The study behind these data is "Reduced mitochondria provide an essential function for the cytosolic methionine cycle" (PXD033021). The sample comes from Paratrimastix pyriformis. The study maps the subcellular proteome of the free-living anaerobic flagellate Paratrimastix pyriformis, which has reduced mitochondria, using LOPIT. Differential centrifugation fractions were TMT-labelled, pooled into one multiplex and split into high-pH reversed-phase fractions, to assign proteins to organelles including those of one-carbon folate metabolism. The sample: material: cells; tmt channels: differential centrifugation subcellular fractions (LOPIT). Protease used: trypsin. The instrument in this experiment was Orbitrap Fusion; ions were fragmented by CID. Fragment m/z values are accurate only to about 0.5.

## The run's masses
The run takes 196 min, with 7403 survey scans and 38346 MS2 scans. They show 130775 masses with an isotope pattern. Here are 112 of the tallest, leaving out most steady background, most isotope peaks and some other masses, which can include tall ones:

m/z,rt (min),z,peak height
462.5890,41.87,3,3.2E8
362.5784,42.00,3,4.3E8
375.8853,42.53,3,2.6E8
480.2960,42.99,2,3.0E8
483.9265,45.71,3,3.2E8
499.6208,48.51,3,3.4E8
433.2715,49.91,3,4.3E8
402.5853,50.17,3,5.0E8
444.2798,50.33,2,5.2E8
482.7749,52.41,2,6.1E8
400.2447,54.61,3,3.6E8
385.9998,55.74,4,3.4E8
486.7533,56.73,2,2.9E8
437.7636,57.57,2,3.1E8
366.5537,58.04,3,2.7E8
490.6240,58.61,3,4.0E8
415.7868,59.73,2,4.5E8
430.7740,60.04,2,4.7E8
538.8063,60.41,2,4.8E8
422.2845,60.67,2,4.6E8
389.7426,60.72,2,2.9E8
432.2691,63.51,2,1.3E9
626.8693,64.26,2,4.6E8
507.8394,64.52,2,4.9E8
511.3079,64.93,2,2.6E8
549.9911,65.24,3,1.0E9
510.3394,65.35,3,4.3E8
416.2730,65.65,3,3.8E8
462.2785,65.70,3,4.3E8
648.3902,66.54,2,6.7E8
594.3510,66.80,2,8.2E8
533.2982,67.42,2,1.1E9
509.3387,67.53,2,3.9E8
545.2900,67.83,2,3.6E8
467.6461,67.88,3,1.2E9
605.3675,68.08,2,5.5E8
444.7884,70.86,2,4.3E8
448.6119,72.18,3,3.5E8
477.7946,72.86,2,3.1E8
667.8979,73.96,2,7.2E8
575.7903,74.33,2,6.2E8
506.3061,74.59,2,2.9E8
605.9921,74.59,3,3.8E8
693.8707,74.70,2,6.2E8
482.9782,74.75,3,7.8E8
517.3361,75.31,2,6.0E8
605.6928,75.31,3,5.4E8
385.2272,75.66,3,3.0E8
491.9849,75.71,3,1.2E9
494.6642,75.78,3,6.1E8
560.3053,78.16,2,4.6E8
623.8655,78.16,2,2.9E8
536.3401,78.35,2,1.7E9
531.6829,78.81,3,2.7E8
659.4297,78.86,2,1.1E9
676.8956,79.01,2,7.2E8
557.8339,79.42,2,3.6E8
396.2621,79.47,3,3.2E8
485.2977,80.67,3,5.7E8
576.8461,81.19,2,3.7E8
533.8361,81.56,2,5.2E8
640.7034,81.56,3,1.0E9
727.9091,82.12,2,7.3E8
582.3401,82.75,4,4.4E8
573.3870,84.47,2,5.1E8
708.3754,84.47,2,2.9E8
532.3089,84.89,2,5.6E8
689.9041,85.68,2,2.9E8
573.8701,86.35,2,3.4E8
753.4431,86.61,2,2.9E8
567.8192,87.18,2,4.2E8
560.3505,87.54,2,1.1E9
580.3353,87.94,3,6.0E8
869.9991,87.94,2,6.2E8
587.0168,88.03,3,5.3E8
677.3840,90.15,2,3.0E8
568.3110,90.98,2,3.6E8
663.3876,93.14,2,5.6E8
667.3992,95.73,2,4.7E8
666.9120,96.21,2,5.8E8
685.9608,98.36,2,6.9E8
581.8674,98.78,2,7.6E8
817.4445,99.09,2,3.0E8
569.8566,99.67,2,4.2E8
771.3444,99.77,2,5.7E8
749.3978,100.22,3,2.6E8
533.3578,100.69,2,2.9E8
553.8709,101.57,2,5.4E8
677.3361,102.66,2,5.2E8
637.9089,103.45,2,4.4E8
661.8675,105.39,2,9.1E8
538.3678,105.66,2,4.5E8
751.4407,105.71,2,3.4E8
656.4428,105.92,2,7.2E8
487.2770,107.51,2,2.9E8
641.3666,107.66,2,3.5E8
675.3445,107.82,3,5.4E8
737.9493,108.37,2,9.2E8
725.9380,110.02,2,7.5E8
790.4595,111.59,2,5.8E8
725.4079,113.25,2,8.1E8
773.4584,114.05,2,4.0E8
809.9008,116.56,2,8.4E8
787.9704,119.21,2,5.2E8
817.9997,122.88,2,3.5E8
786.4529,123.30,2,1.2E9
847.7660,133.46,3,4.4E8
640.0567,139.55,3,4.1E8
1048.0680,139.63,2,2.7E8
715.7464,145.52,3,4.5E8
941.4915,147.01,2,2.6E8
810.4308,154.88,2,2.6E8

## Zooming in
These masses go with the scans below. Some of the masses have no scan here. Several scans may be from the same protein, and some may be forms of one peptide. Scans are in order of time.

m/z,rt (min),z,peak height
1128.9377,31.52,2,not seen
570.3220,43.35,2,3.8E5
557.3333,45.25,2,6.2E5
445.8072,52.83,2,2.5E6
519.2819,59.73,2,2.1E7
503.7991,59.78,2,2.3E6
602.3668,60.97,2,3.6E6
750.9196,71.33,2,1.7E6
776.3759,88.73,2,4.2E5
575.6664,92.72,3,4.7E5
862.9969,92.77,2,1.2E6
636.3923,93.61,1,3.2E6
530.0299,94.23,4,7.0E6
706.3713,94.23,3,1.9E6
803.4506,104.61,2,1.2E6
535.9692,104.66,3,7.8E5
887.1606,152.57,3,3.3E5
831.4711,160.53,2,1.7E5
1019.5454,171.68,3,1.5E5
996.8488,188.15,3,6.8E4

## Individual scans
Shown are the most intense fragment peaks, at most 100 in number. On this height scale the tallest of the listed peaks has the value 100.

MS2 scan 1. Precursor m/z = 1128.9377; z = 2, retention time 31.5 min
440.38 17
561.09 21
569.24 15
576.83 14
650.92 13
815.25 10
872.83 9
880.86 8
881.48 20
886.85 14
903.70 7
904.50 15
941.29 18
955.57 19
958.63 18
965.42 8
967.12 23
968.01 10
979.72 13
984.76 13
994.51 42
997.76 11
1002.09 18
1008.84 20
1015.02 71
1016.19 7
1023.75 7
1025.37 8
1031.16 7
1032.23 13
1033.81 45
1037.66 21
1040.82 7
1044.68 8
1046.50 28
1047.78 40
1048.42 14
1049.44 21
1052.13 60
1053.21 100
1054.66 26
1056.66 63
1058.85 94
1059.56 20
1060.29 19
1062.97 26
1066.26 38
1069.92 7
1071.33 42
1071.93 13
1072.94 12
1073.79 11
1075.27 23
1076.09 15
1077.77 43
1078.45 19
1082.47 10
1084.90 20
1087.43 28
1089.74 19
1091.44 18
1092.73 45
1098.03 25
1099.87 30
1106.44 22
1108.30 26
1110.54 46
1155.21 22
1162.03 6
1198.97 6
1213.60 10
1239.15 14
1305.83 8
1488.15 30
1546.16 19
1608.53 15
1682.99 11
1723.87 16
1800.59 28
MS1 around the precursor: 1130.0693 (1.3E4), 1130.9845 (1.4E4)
Putative peptide: no peptide assigned

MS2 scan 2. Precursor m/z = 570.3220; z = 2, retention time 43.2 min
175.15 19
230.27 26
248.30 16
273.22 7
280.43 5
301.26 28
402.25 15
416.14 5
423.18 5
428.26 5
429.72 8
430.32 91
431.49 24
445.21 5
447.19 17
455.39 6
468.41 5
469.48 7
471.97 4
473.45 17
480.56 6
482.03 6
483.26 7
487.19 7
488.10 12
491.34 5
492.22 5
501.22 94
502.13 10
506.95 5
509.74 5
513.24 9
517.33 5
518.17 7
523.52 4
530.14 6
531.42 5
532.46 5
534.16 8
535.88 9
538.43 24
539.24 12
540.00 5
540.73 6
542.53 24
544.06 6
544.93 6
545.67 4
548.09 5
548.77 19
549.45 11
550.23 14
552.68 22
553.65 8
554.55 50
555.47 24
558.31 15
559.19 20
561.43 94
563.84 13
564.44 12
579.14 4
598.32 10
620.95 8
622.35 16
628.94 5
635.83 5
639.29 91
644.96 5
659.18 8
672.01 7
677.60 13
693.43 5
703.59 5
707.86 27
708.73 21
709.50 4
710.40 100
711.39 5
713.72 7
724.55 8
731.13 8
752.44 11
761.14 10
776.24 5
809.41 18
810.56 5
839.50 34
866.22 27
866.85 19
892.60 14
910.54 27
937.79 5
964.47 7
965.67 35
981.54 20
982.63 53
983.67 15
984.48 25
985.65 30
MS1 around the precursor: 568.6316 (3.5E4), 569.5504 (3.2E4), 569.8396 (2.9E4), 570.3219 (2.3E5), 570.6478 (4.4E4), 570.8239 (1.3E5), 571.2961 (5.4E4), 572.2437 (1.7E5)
Putative peptide: [TMT6plex]-AEAPPGGGVR
Certainty: confident
Source protein: Guanine exchange factor for Rac 30 (PAPYR_3064, A0ABQ8UPQ0)
Peak assignments:
y1 175.15
a1 273.22
b1 301.26
a2 402.25
y5-NH3 428.26
b2 430.32
b2 isotope 431.49
y5 445.21
a3 473.45
b3-H2O 483.26
b3 501.22
b3 isotope 502.13
y6 542.53
p-H2O^2 561.43
b4 598.32
y7-NH3 622.35
y7 639.29
y8-NH3 693.43
y8 710.40
y8 isotope 711.39
b6 752.44
b7 809.41
b7 isotope 810.56
y9 839.50
b9 965.67

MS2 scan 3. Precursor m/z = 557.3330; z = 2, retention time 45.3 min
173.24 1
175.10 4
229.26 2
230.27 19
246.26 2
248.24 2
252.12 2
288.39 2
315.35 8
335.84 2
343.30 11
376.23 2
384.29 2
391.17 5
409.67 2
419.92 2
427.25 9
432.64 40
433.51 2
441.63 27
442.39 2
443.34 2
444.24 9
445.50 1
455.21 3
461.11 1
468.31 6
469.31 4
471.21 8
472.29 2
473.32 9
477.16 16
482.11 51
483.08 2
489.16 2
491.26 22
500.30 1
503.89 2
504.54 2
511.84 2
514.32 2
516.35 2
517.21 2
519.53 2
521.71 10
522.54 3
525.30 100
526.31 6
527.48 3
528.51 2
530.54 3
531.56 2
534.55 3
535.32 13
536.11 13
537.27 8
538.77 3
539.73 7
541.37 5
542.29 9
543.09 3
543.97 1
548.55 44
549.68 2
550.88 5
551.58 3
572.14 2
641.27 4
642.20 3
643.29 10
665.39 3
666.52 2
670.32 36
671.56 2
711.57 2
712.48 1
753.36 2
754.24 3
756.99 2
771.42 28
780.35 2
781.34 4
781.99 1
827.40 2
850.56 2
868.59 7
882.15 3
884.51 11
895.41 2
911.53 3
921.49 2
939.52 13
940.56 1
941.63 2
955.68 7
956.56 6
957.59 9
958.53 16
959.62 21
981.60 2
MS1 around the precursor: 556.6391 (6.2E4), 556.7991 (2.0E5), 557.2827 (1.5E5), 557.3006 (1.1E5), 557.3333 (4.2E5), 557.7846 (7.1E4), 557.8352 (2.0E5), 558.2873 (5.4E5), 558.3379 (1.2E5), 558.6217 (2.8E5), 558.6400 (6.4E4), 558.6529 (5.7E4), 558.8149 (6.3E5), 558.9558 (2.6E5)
Putative peptide: [TMT6plex]-IQAQPTAR
Certainty: fairly confident
Source protein: CBM20 domain-containing protein (PAPYR_2620, A0ABQ8UPQ4)
Peak assignments:
y1 175.10
y2 246.26
a1 315.35
b1 343.30
y4-NH3 427.25
y4 444.24
b2 471.21
b2 isotope 472.29
b3-NH3 525.30
b3-NH3 isotope 526.31
b3 542.29
b3 isotope 543.09
p-H2O^2 548.55
y6 643.29
b4 670.32
y7 771.42
b6 868.59
a7 911.53
b7 939.52
b7 isotope 940.56

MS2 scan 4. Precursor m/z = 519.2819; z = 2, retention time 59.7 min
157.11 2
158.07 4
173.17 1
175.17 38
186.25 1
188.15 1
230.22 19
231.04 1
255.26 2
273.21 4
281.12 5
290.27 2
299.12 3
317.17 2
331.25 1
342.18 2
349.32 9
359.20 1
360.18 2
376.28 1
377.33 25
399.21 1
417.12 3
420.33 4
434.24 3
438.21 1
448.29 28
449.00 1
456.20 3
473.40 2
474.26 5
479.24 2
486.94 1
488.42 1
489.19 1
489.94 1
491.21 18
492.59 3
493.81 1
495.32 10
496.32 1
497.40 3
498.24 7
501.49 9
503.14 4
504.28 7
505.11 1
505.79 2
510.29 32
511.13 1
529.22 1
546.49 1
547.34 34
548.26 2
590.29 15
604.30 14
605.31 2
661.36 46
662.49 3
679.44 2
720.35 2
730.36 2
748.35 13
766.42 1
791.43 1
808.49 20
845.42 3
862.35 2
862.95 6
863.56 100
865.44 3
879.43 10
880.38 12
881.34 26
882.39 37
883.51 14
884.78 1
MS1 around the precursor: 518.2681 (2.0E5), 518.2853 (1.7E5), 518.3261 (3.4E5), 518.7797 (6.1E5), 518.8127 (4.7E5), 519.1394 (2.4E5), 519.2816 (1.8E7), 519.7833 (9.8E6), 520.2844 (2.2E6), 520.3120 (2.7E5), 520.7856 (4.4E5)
Putative peptide: [TMT6plex]-FAVGGSDR
Certainty: confident
Source protein: Arp2/3 complex 41 kDa subunit (PAPYR_2099, A0ABQ8USK1)
Peak assignments:
y1-NH3 158.07
y1 175.17
y2-NH3 273.21
a1 349.32
y3-NH3 360.18
b1 377.33
y4-NH3 417.12
a2 420.33
y4 434.24
b2 448.29
y5-NH3 474.26
y5 491.21
p-H2O^2 510.29
b3 547.34
b3 isotope 548.26
y6 590.29
b4 604.30
b4 isotope 605.31
y7 661.36
y7 isotope 662.49
a6 720.35
b6 748.35
b7-H2O 845.42
b7 863.56

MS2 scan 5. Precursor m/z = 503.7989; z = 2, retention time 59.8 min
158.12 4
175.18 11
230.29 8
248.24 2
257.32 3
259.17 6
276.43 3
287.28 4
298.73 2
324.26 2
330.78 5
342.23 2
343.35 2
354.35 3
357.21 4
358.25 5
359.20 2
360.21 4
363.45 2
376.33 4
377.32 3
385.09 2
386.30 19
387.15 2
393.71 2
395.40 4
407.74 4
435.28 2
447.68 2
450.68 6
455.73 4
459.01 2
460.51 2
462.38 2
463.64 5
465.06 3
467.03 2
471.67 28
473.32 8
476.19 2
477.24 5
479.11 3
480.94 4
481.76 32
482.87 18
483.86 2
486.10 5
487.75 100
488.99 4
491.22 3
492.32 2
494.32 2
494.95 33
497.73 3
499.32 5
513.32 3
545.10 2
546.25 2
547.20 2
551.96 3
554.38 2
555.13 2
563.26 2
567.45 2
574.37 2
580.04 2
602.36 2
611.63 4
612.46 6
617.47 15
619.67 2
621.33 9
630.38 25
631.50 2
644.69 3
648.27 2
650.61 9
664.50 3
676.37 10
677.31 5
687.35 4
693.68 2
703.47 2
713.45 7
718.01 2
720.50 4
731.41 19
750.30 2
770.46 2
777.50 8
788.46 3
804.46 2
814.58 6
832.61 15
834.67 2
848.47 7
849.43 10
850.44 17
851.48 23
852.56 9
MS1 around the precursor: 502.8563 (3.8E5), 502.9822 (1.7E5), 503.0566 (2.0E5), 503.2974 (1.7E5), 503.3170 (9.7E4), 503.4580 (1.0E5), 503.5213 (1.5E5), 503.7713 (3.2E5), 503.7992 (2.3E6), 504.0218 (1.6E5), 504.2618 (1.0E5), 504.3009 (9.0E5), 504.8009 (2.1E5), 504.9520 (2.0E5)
Putative peptide: [TMT6plex]-GVIMTTR
Certainty: confident
Source protein: Arp2/3 complex 41 kDa subunit (PAPYR_2099, A0ABQ8USK1)
Peak assignments:
y1-NH3 158.12
y1 175.18
b1 287.28
a2 358.25
y3-NH3 360.21
b2 386.30
b2 isotope 387.15
y4-NH3 491.22
p-H2O^2 494.95
b3 499.32
b4-H2O 612.46
y5 621.33
b4 630.38
b4 isotope 631.50
b5-H2O 713.45
y6 720.50
b5 731.41
b6-H2O 814.58
b6 832.61

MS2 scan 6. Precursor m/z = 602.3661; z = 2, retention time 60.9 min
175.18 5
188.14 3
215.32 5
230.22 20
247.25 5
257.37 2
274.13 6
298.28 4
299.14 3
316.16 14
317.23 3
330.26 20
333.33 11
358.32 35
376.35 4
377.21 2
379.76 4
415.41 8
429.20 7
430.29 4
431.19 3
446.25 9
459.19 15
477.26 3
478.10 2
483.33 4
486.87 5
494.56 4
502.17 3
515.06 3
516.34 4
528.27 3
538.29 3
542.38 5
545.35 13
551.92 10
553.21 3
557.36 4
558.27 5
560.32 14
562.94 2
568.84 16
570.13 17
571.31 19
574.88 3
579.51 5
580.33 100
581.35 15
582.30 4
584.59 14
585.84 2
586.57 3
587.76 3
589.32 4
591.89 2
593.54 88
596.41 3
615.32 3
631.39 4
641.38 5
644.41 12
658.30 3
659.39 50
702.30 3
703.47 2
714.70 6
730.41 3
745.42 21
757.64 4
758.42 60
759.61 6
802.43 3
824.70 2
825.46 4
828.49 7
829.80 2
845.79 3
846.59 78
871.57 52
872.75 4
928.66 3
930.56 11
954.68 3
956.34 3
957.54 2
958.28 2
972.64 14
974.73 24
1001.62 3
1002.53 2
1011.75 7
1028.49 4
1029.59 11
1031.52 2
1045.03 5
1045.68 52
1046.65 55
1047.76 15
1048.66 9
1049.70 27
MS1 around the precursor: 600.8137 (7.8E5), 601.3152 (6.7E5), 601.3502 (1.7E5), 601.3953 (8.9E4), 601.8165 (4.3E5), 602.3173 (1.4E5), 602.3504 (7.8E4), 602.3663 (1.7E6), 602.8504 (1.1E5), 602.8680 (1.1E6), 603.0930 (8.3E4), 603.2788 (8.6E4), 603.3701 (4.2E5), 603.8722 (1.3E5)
Putative peptide: [TMT6plex]-QTTVVITGR
Certainty: confident
Source protein: CATSPERD/E C-terminal domain-containing protein (PAPYR_2962, A0ABQ8UTP0)
Peak assignments:
y1 175.18
y3-NH3 316.16
a1 330.26
y3 333.33
b1 358.32
y4-NH3 429.20
y4 446.25
b2 459.19
b3-H2O 542.38
y5 545.35
b3 560.32
p-H2O^2 593.54
b4-H2O 641.38
y6 644.41
b4 659.39
y7 745.42
b5 758.42
b5 isotope 759.61
y8-H2O 828.49
y8 846.59
b6 871.57
b6 isotope 872.75
b7-H2O 954.68
b7 972.64
b8 1029.59

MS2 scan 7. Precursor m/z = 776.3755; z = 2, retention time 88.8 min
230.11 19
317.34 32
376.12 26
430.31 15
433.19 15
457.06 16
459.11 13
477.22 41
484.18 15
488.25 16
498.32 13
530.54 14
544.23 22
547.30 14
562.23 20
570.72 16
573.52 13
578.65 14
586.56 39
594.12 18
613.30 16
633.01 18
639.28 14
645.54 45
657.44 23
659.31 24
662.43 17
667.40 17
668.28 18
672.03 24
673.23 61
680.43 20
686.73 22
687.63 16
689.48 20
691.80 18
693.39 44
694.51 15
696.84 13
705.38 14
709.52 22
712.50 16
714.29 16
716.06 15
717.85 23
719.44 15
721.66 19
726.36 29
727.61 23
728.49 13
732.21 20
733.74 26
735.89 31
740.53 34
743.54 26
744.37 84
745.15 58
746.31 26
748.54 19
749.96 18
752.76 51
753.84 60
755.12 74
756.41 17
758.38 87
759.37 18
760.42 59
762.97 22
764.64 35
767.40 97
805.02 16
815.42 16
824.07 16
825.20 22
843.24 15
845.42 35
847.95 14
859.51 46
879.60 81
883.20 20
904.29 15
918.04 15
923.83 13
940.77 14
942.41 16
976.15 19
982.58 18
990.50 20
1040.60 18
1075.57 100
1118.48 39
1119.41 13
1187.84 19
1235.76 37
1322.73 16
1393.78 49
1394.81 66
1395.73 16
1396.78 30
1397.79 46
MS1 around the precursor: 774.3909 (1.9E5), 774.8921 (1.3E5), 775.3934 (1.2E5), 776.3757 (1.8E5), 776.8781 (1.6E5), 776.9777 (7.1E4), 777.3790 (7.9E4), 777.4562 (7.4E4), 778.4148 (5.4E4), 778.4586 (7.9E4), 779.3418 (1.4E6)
Putative peptide: [TMT6plex]-SC[Carbamidomethyl]PVWMQC[Carbamidomethyl]VR
Certainty: confident
Source protein: Transmembrane protein (PAPYR_3765, A0ABQ8ULH5)
Peak assignments:
b1 317.34
b2 477.22
y4-H2O 544.23
y4 562.23
b4 673.23
y5 693.39
y5 isotope 694.51
p-H2O^2 767.40
b5 859.51
y6 879.60
b6 990.50
y8 1075.57
b7 1118.48
b7 isotope 1119.41
y9 1235.76

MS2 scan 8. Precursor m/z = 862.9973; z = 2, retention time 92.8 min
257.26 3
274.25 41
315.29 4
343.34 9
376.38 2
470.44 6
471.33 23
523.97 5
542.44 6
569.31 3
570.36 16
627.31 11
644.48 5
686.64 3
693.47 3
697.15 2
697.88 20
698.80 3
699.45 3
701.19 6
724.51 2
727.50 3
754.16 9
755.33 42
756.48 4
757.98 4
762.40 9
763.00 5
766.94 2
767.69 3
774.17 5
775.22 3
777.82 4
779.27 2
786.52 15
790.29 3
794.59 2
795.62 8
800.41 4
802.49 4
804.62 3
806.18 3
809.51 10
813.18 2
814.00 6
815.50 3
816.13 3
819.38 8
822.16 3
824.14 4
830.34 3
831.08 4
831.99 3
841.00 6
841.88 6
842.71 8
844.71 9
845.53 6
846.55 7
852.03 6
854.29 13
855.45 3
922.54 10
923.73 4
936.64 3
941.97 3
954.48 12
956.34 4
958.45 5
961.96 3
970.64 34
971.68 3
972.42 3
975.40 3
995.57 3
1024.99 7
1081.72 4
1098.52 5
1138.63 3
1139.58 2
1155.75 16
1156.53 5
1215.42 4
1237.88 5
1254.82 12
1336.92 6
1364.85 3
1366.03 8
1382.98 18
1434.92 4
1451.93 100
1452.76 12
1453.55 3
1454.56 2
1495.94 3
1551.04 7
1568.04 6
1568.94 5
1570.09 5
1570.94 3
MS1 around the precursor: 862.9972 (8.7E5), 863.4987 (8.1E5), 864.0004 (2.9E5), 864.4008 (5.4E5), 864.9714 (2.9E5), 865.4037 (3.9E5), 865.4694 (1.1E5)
Putative peptide: [TMT6plex]-IQVGQPATGGVVDVR
Certainty: confident
Source protein: CBL-interacting serine/threonine-protein kinase 15 (PAPYR_2777, A0ABQ8UP48)
Peak assignments:
y2-NH3 257.26
y2 274.25
a1 315.29
b1 343.34
y4-H2O 470.44
b2 471.33
a3 542.44
b3 or y5-NH3 570.36
b4 or y6-NH3 627.31
y6 644.48
a5 727.50
b5 755.33
b5 isotope 756.48
y8 802.49
p-H2O^2 854.29
y10 970.64
y10 isotope 971.68
y11 1098.52
y12 1155.75
y13 1254.82
b12 1336.92
y14-H2O 1364.85
y14 1382.98
b13-NH3 1434.92
b13 1451.93
b13 isotope 1452.76
b14 1551.04

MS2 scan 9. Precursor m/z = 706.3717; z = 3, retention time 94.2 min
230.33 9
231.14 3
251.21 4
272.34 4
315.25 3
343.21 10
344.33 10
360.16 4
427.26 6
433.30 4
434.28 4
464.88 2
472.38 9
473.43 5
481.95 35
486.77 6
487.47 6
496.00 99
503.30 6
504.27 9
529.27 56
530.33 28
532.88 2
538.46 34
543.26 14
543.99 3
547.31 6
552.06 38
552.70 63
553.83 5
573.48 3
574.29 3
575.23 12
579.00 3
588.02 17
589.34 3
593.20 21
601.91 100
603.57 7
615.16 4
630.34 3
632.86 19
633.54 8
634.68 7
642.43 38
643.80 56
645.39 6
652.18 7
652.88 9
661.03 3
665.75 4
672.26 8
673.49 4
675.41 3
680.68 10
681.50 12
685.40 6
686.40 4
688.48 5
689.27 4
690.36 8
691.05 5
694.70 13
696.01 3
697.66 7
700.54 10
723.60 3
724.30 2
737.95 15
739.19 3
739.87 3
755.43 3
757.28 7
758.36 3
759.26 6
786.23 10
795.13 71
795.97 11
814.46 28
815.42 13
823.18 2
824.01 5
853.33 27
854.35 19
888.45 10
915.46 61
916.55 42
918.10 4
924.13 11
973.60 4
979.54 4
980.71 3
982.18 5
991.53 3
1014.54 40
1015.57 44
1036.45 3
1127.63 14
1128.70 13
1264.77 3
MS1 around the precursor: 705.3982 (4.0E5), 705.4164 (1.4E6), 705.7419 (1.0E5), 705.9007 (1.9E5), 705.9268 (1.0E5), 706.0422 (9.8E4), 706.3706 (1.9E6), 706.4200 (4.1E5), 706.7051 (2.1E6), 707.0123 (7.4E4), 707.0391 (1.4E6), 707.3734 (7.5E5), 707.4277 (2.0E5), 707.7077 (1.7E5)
Putative peptide: [TMT6plex]-LEEHDHLVTGIDWAPR
Certainty: confident
Source protein: Arp2/3 complex 41 kDa subunit (PAPYR_2099, A0ABQ8USK1)
Peak assignments:
a1 315.25
y3 or b1 343.21
b5^2 427.26
b2 472.38
b6^2 496.00
y4 529.27
b7^2 552.70
b8^2 601.91
y11^2 632.86
b10^2 680.68
y12^2 690.36
p-H2O^3 700.54
b12^2 795.13
y7 814.46
y7 isotope 815.42
b5 853.33
b5 isotope 854.35
y8 915.46
y8 isotope 916.55
y9 1014.54
y10 1127.63
y11 1264.77

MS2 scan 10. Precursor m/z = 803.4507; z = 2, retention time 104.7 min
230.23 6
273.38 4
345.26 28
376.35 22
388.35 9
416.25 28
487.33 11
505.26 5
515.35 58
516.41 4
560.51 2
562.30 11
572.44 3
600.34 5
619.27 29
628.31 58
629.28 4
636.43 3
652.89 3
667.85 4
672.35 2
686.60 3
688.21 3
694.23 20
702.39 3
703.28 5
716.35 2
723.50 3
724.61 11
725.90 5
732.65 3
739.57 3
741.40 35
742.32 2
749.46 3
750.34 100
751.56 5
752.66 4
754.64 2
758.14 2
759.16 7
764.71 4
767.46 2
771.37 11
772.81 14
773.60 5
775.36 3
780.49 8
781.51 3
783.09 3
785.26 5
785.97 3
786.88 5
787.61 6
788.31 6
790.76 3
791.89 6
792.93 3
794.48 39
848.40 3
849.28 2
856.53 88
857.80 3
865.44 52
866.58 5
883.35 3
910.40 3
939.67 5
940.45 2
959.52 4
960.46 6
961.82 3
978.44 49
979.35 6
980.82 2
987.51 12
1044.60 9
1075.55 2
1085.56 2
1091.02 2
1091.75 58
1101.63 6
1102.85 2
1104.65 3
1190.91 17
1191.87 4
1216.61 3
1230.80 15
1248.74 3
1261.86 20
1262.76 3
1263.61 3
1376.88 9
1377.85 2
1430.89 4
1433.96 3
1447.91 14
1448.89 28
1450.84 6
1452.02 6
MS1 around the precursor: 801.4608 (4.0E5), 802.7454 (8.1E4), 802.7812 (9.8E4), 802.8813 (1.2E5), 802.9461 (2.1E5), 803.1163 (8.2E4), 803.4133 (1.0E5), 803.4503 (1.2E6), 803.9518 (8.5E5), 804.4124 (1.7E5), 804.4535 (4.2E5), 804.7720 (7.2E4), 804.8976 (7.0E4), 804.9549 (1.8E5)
Putative peptide: [TMT6plex]-DAVIIDMGGEK[TMT6plex]
Certainty: confident
Source protein: Guanine exchange factor for Rac 30 (PAPYR_3064, A0ABQ8UPQ0)
Peak assignments:
b1 345.26
y1 376.35
a2 388.35
b2 416.25
a3 or y2-H2O 487.33
y2 505.26
b3 515.35
b3 isotope 516.41
y3 562.30
a4 600.34
y4 619.27
b4 628.31
b4 isotope 629.28
b5-H2O 723.50
b5 741.40
b5 isotope 742.32
y5 750.34
p-H2O^2 794.48
y6-NH3 848.40
b6 856.53
y6 865.44
y6 isotope 866.58
y7-H2O 960.46
y7 978.44
y7 isotope 979.35
b7 987.51
b8 1044.60
y8 1091.75
b9 1101.63
y9 1190.91
y9 isotope 1191.87
b10 1230.80
y10 1261.86
y10 isotope 1262.76

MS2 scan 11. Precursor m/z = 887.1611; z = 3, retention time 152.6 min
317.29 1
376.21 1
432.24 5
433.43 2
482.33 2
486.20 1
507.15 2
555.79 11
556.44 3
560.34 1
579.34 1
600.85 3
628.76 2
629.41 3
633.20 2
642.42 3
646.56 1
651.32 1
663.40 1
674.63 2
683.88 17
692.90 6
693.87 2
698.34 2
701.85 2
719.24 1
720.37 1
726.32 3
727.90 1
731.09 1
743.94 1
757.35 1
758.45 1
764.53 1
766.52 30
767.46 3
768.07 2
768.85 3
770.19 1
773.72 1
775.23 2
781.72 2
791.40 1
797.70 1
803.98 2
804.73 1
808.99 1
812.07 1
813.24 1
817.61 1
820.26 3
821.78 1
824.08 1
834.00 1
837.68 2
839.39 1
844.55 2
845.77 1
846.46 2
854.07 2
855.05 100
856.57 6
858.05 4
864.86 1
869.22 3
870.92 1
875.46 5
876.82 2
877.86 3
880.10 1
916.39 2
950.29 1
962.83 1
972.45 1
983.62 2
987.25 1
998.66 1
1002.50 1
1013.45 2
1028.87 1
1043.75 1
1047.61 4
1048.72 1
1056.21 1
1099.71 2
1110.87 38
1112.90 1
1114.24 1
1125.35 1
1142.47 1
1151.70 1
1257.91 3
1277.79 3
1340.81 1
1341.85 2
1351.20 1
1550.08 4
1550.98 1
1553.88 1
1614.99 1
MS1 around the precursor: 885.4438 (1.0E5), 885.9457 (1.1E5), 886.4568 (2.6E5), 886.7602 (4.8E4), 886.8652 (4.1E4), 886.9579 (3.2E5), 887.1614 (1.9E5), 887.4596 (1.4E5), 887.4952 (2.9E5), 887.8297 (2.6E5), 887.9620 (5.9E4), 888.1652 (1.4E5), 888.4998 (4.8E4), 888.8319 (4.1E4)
Putative peptide: [TMT6plex]-FSLPLALQTTTFPPPGVTTQSAR
Certainty: fairly confident
Source protein: CATSPERD/E C-terminal domain-containing protein (PAPYR_2962, A0ABQ8UTP0)
Peak assignments:
y11^2 555.79
y12^2 629.41
b12-H2O^2 766.52
b8 1099.71
y11 1110.87
y12 1257.91
y13-NH3 1341.85
b12 1550.08
b12 isotope 1550.98

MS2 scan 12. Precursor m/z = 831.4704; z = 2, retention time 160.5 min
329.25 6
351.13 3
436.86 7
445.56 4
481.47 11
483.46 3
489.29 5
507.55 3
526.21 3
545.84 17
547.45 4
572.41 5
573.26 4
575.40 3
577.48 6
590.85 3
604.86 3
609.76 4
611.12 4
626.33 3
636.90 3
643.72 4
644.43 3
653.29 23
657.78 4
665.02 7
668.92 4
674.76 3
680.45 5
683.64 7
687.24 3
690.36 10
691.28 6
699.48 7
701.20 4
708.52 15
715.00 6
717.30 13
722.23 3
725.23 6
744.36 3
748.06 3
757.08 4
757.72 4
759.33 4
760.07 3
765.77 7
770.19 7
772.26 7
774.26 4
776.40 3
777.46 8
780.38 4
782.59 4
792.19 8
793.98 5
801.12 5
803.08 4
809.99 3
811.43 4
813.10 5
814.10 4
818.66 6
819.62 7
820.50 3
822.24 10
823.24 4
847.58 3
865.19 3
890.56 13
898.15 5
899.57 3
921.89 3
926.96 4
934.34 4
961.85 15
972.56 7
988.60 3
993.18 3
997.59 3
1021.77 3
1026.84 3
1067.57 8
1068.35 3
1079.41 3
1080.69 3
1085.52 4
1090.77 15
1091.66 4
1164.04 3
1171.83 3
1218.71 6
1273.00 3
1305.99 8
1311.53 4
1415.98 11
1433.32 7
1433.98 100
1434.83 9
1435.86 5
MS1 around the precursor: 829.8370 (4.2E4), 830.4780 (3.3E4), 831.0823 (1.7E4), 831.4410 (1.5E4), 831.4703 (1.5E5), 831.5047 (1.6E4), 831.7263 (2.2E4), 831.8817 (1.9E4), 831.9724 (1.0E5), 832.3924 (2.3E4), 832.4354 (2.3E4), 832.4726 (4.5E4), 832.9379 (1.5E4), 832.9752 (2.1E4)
Putative peptide: no confident match

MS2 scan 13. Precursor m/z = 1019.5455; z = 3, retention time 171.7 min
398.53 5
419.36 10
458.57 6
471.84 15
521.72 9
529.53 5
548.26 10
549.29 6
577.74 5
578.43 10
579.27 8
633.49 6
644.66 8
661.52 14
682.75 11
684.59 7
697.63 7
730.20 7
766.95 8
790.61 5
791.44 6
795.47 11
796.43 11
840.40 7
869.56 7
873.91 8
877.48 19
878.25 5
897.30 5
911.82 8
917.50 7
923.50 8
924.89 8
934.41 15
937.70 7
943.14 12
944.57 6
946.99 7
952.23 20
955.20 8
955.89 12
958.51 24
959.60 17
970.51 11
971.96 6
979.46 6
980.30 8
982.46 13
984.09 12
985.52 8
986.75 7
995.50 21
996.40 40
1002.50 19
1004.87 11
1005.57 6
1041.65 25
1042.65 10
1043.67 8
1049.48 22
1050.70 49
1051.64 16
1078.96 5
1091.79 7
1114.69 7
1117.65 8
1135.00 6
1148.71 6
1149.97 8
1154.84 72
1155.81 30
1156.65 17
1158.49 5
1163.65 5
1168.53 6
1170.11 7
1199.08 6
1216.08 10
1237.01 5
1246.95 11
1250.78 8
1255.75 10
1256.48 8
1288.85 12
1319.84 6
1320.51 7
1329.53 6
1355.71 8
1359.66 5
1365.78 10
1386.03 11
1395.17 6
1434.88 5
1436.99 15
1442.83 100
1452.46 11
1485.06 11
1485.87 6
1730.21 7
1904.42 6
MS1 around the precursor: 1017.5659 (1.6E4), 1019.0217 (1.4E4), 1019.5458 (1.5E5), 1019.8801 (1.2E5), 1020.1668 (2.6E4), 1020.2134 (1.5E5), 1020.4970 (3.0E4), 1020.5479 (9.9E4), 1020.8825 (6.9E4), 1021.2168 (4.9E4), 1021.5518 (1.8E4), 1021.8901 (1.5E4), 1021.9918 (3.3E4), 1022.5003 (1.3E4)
Putative peptide: [TMT6plex]-APNAVIFVIPAADLGETVDGSEIEMIR
Certainty: confident
Source protein: G domain-containing protein (PAPYR_7809, A0ABQ8UC82)
Peak assignments:
y3 419.36
b7^2 471.84
y4 548.26
y5 661.52
y6 790.61
b6 795.47
y7 877.48
y8-NH3 917.50
y8 934.41
y18-H2O^2 943.14
y18^2 952.23
b17^2 955.20
b18-H2O^2 995.50
b18^2 1004.87
b8 1041.65
b8 isotope 1042.65
y9 1049.48
y10 1148.71
b9 1154.84
b9 isotope 1155.81
b24^2 1319.84
a12 1365.78

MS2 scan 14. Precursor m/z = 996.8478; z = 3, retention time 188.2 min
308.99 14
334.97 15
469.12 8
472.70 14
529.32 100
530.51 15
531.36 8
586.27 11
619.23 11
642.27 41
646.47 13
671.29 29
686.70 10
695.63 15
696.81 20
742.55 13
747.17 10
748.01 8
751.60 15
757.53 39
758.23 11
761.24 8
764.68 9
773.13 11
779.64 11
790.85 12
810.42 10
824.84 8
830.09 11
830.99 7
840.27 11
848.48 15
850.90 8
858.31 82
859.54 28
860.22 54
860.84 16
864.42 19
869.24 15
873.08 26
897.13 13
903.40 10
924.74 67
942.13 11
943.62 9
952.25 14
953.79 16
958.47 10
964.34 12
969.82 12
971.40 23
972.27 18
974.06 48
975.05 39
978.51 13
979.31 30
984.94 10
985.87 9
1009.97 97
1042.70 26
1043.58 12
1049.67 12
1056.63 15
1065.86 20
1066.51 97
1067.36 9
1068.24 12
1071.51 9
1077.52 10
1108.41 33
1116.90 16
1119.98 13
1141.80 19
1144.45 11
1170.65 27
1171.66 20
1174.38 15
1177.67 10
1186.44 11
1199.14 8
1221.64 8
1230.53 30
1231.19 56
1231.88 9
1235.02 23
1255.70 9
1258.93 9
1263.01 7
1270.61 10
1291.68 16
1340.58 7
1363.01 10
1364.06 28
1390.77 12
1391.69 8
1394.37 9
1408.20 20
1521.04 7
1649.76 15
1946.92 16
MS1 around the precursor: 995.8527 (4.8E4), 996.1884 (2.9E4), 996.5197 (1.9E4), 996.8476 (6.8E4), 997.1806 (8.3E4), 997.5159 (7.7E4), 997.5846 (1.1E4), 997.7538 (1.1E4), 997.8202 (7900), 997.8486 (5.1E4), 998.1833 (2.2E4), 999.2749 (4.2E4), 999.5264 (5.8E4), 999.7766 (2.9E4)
Putative peptide: [TMT6plex]-LEFSYMGLGYEQAEVAITDLPSGIR
Certainty: confident
Source protein: CUB domain-containing protein (PAPYR_7795, A0ABQ8UC56)
Peak assignments:
y5 529.32
y5 isotope 530.51
b3 619.23
y6 642.27
y13^2 671.29
y7 757.53
b12^2 824.84
b13-H2O^2 850.90
y8 858.31
b13^2 860.22
b14^2 924.74
y9 971.40
y9 isotope 972.27
b15^2 974.06
b16^2 1009.97
y10 1042.70
y10 isotope 1043.58
b17^2 1066.51
b18^2 1116.90
y11 1141.80
b8 1170.65
b8 isotope 1171.66
b19^2 1174.38
b20-H2O^2 1221.64
b20^2 1230.53
y12 1270.61
b10 1390.77
b10 isotope 1391.69
b24^2 1408.20
b15 1946.92

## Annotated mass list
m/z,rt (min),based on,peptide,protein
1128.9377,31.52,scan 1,unassigned,-
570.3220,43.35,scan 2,[TMT6plex]-AEAPPGGGVR,Guanine exchange factor for Rac 30 (A0ABQ8UPQ0)
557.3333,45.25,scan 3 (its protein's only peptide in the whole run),[TMT6plex]-IQAQPTAR,CBM20 domain-containing protein (A0ABQ8UPQ4) (rests on one peptide)
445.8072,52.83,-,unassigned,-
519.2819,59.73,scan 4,[TMT6plex]-FAVGGSDR,Arp2/3 complex 41 kDa subunit (A0ABQ8USK1)
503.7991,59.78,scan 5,[TMT6plex]-GVIMTTR,Arp2/3 complex 41 kDa subunit (A0ABQ8USK1)
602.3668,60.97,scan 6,[TMT6plex]-QTTVVITGR,CATSPERD/E C-terminal domain-containing protein (A0ABQ8UTP0)
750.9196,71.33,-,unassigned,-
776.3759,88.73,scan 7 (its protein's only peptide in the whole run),[TMT6plex]-SC[Carbamidomethyl]PVWMQC[Carbamidomethyl]VR,Transmembrane protein (A0ABQ8ULH5) (rests on one peptide)
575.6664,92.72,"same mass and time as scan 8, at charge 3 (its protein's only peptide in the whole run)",[TMT6plex]-IQVGQPATGGVVDVR,CBL-interacting serine/threonine-protein kinase 15 (A0ABQ8UP48) (rests on one peptide)
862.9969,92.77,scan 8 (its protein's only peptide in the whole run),[TMT6plex]-IQVGQPATGGVVDVR,CBL-interacting serine/threonine-protein kinase 15 (A0ABQ8UP48) (rests on one peptide)
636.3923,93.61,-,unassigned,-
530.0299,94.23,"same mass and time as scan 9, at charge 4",[TMT6plex]-LEEHDHLVTGIDWAPR,Arp2/3 complex 41 kDa subunit (A0ABQ8USK1)
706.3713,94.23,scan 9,[TMT6plex]-LEEHDHLVTGIDWAPR,Arp2/3 complex 41 kDa subunit (A0ABQ8USK1)
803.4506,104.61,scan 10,[TMT6plex]-DAVIIDMGGEK[TMT6plex],Guanine exchange factor for Rac 30 (A0ABQ8UPQ0)
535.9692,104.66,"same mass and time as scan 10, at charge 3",[TMT6plex]-DAVIIDMGGEK[TMT6plex],Guanine exchange factor for Rac 30 (A0ABQ8UPQ0)
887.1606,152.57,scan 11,[TMT6plex]-FSLPLALQTTTFPPPGVTTQSAR,CATSPERD/E C-terminal domain-containing protein (A0ABQ8UTP0)
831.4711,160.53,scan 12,unassigned,-
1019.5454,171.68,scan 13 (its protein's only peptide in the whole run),[TMT6plex]-APNAVIFVIPAADLGETVDGSEIEMIR,G domain-containing protein (A0ABQ8UC82) (rests on one peptide)
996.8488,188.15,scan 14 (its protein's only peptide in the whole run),[TMT6plex]-LEFSYMGLGYEQAEVAITDLPSGIR,CUB domain-containing protein (A0ABQ8UC56) (rests on one peptide)

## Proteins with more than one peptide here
- Scans 2 and 10: 2 peptides of Guanine exchange factor for Rac 30 (PAPYR_3064, A0ABQ8UPQ0). These scans cover residues 63-73 and 531-540 of its 1560 residues.
- Scans 4, 5 and 9: 3 peptides of Arp2/3 complex 41 kDa subunit (PAPYR_2099, A0ABQ8USK1). These scans cover residues 63-78, 128-135 and 273-279 of its 413 residues.
- Scans 6 and 11: 2 peptides of CATSPERD/E C-terminal domain-containing protein (PAPYR_2962, A0ABQ8UTP0). These scans cover residues 211-233 and 699-707 of its 1063 residues.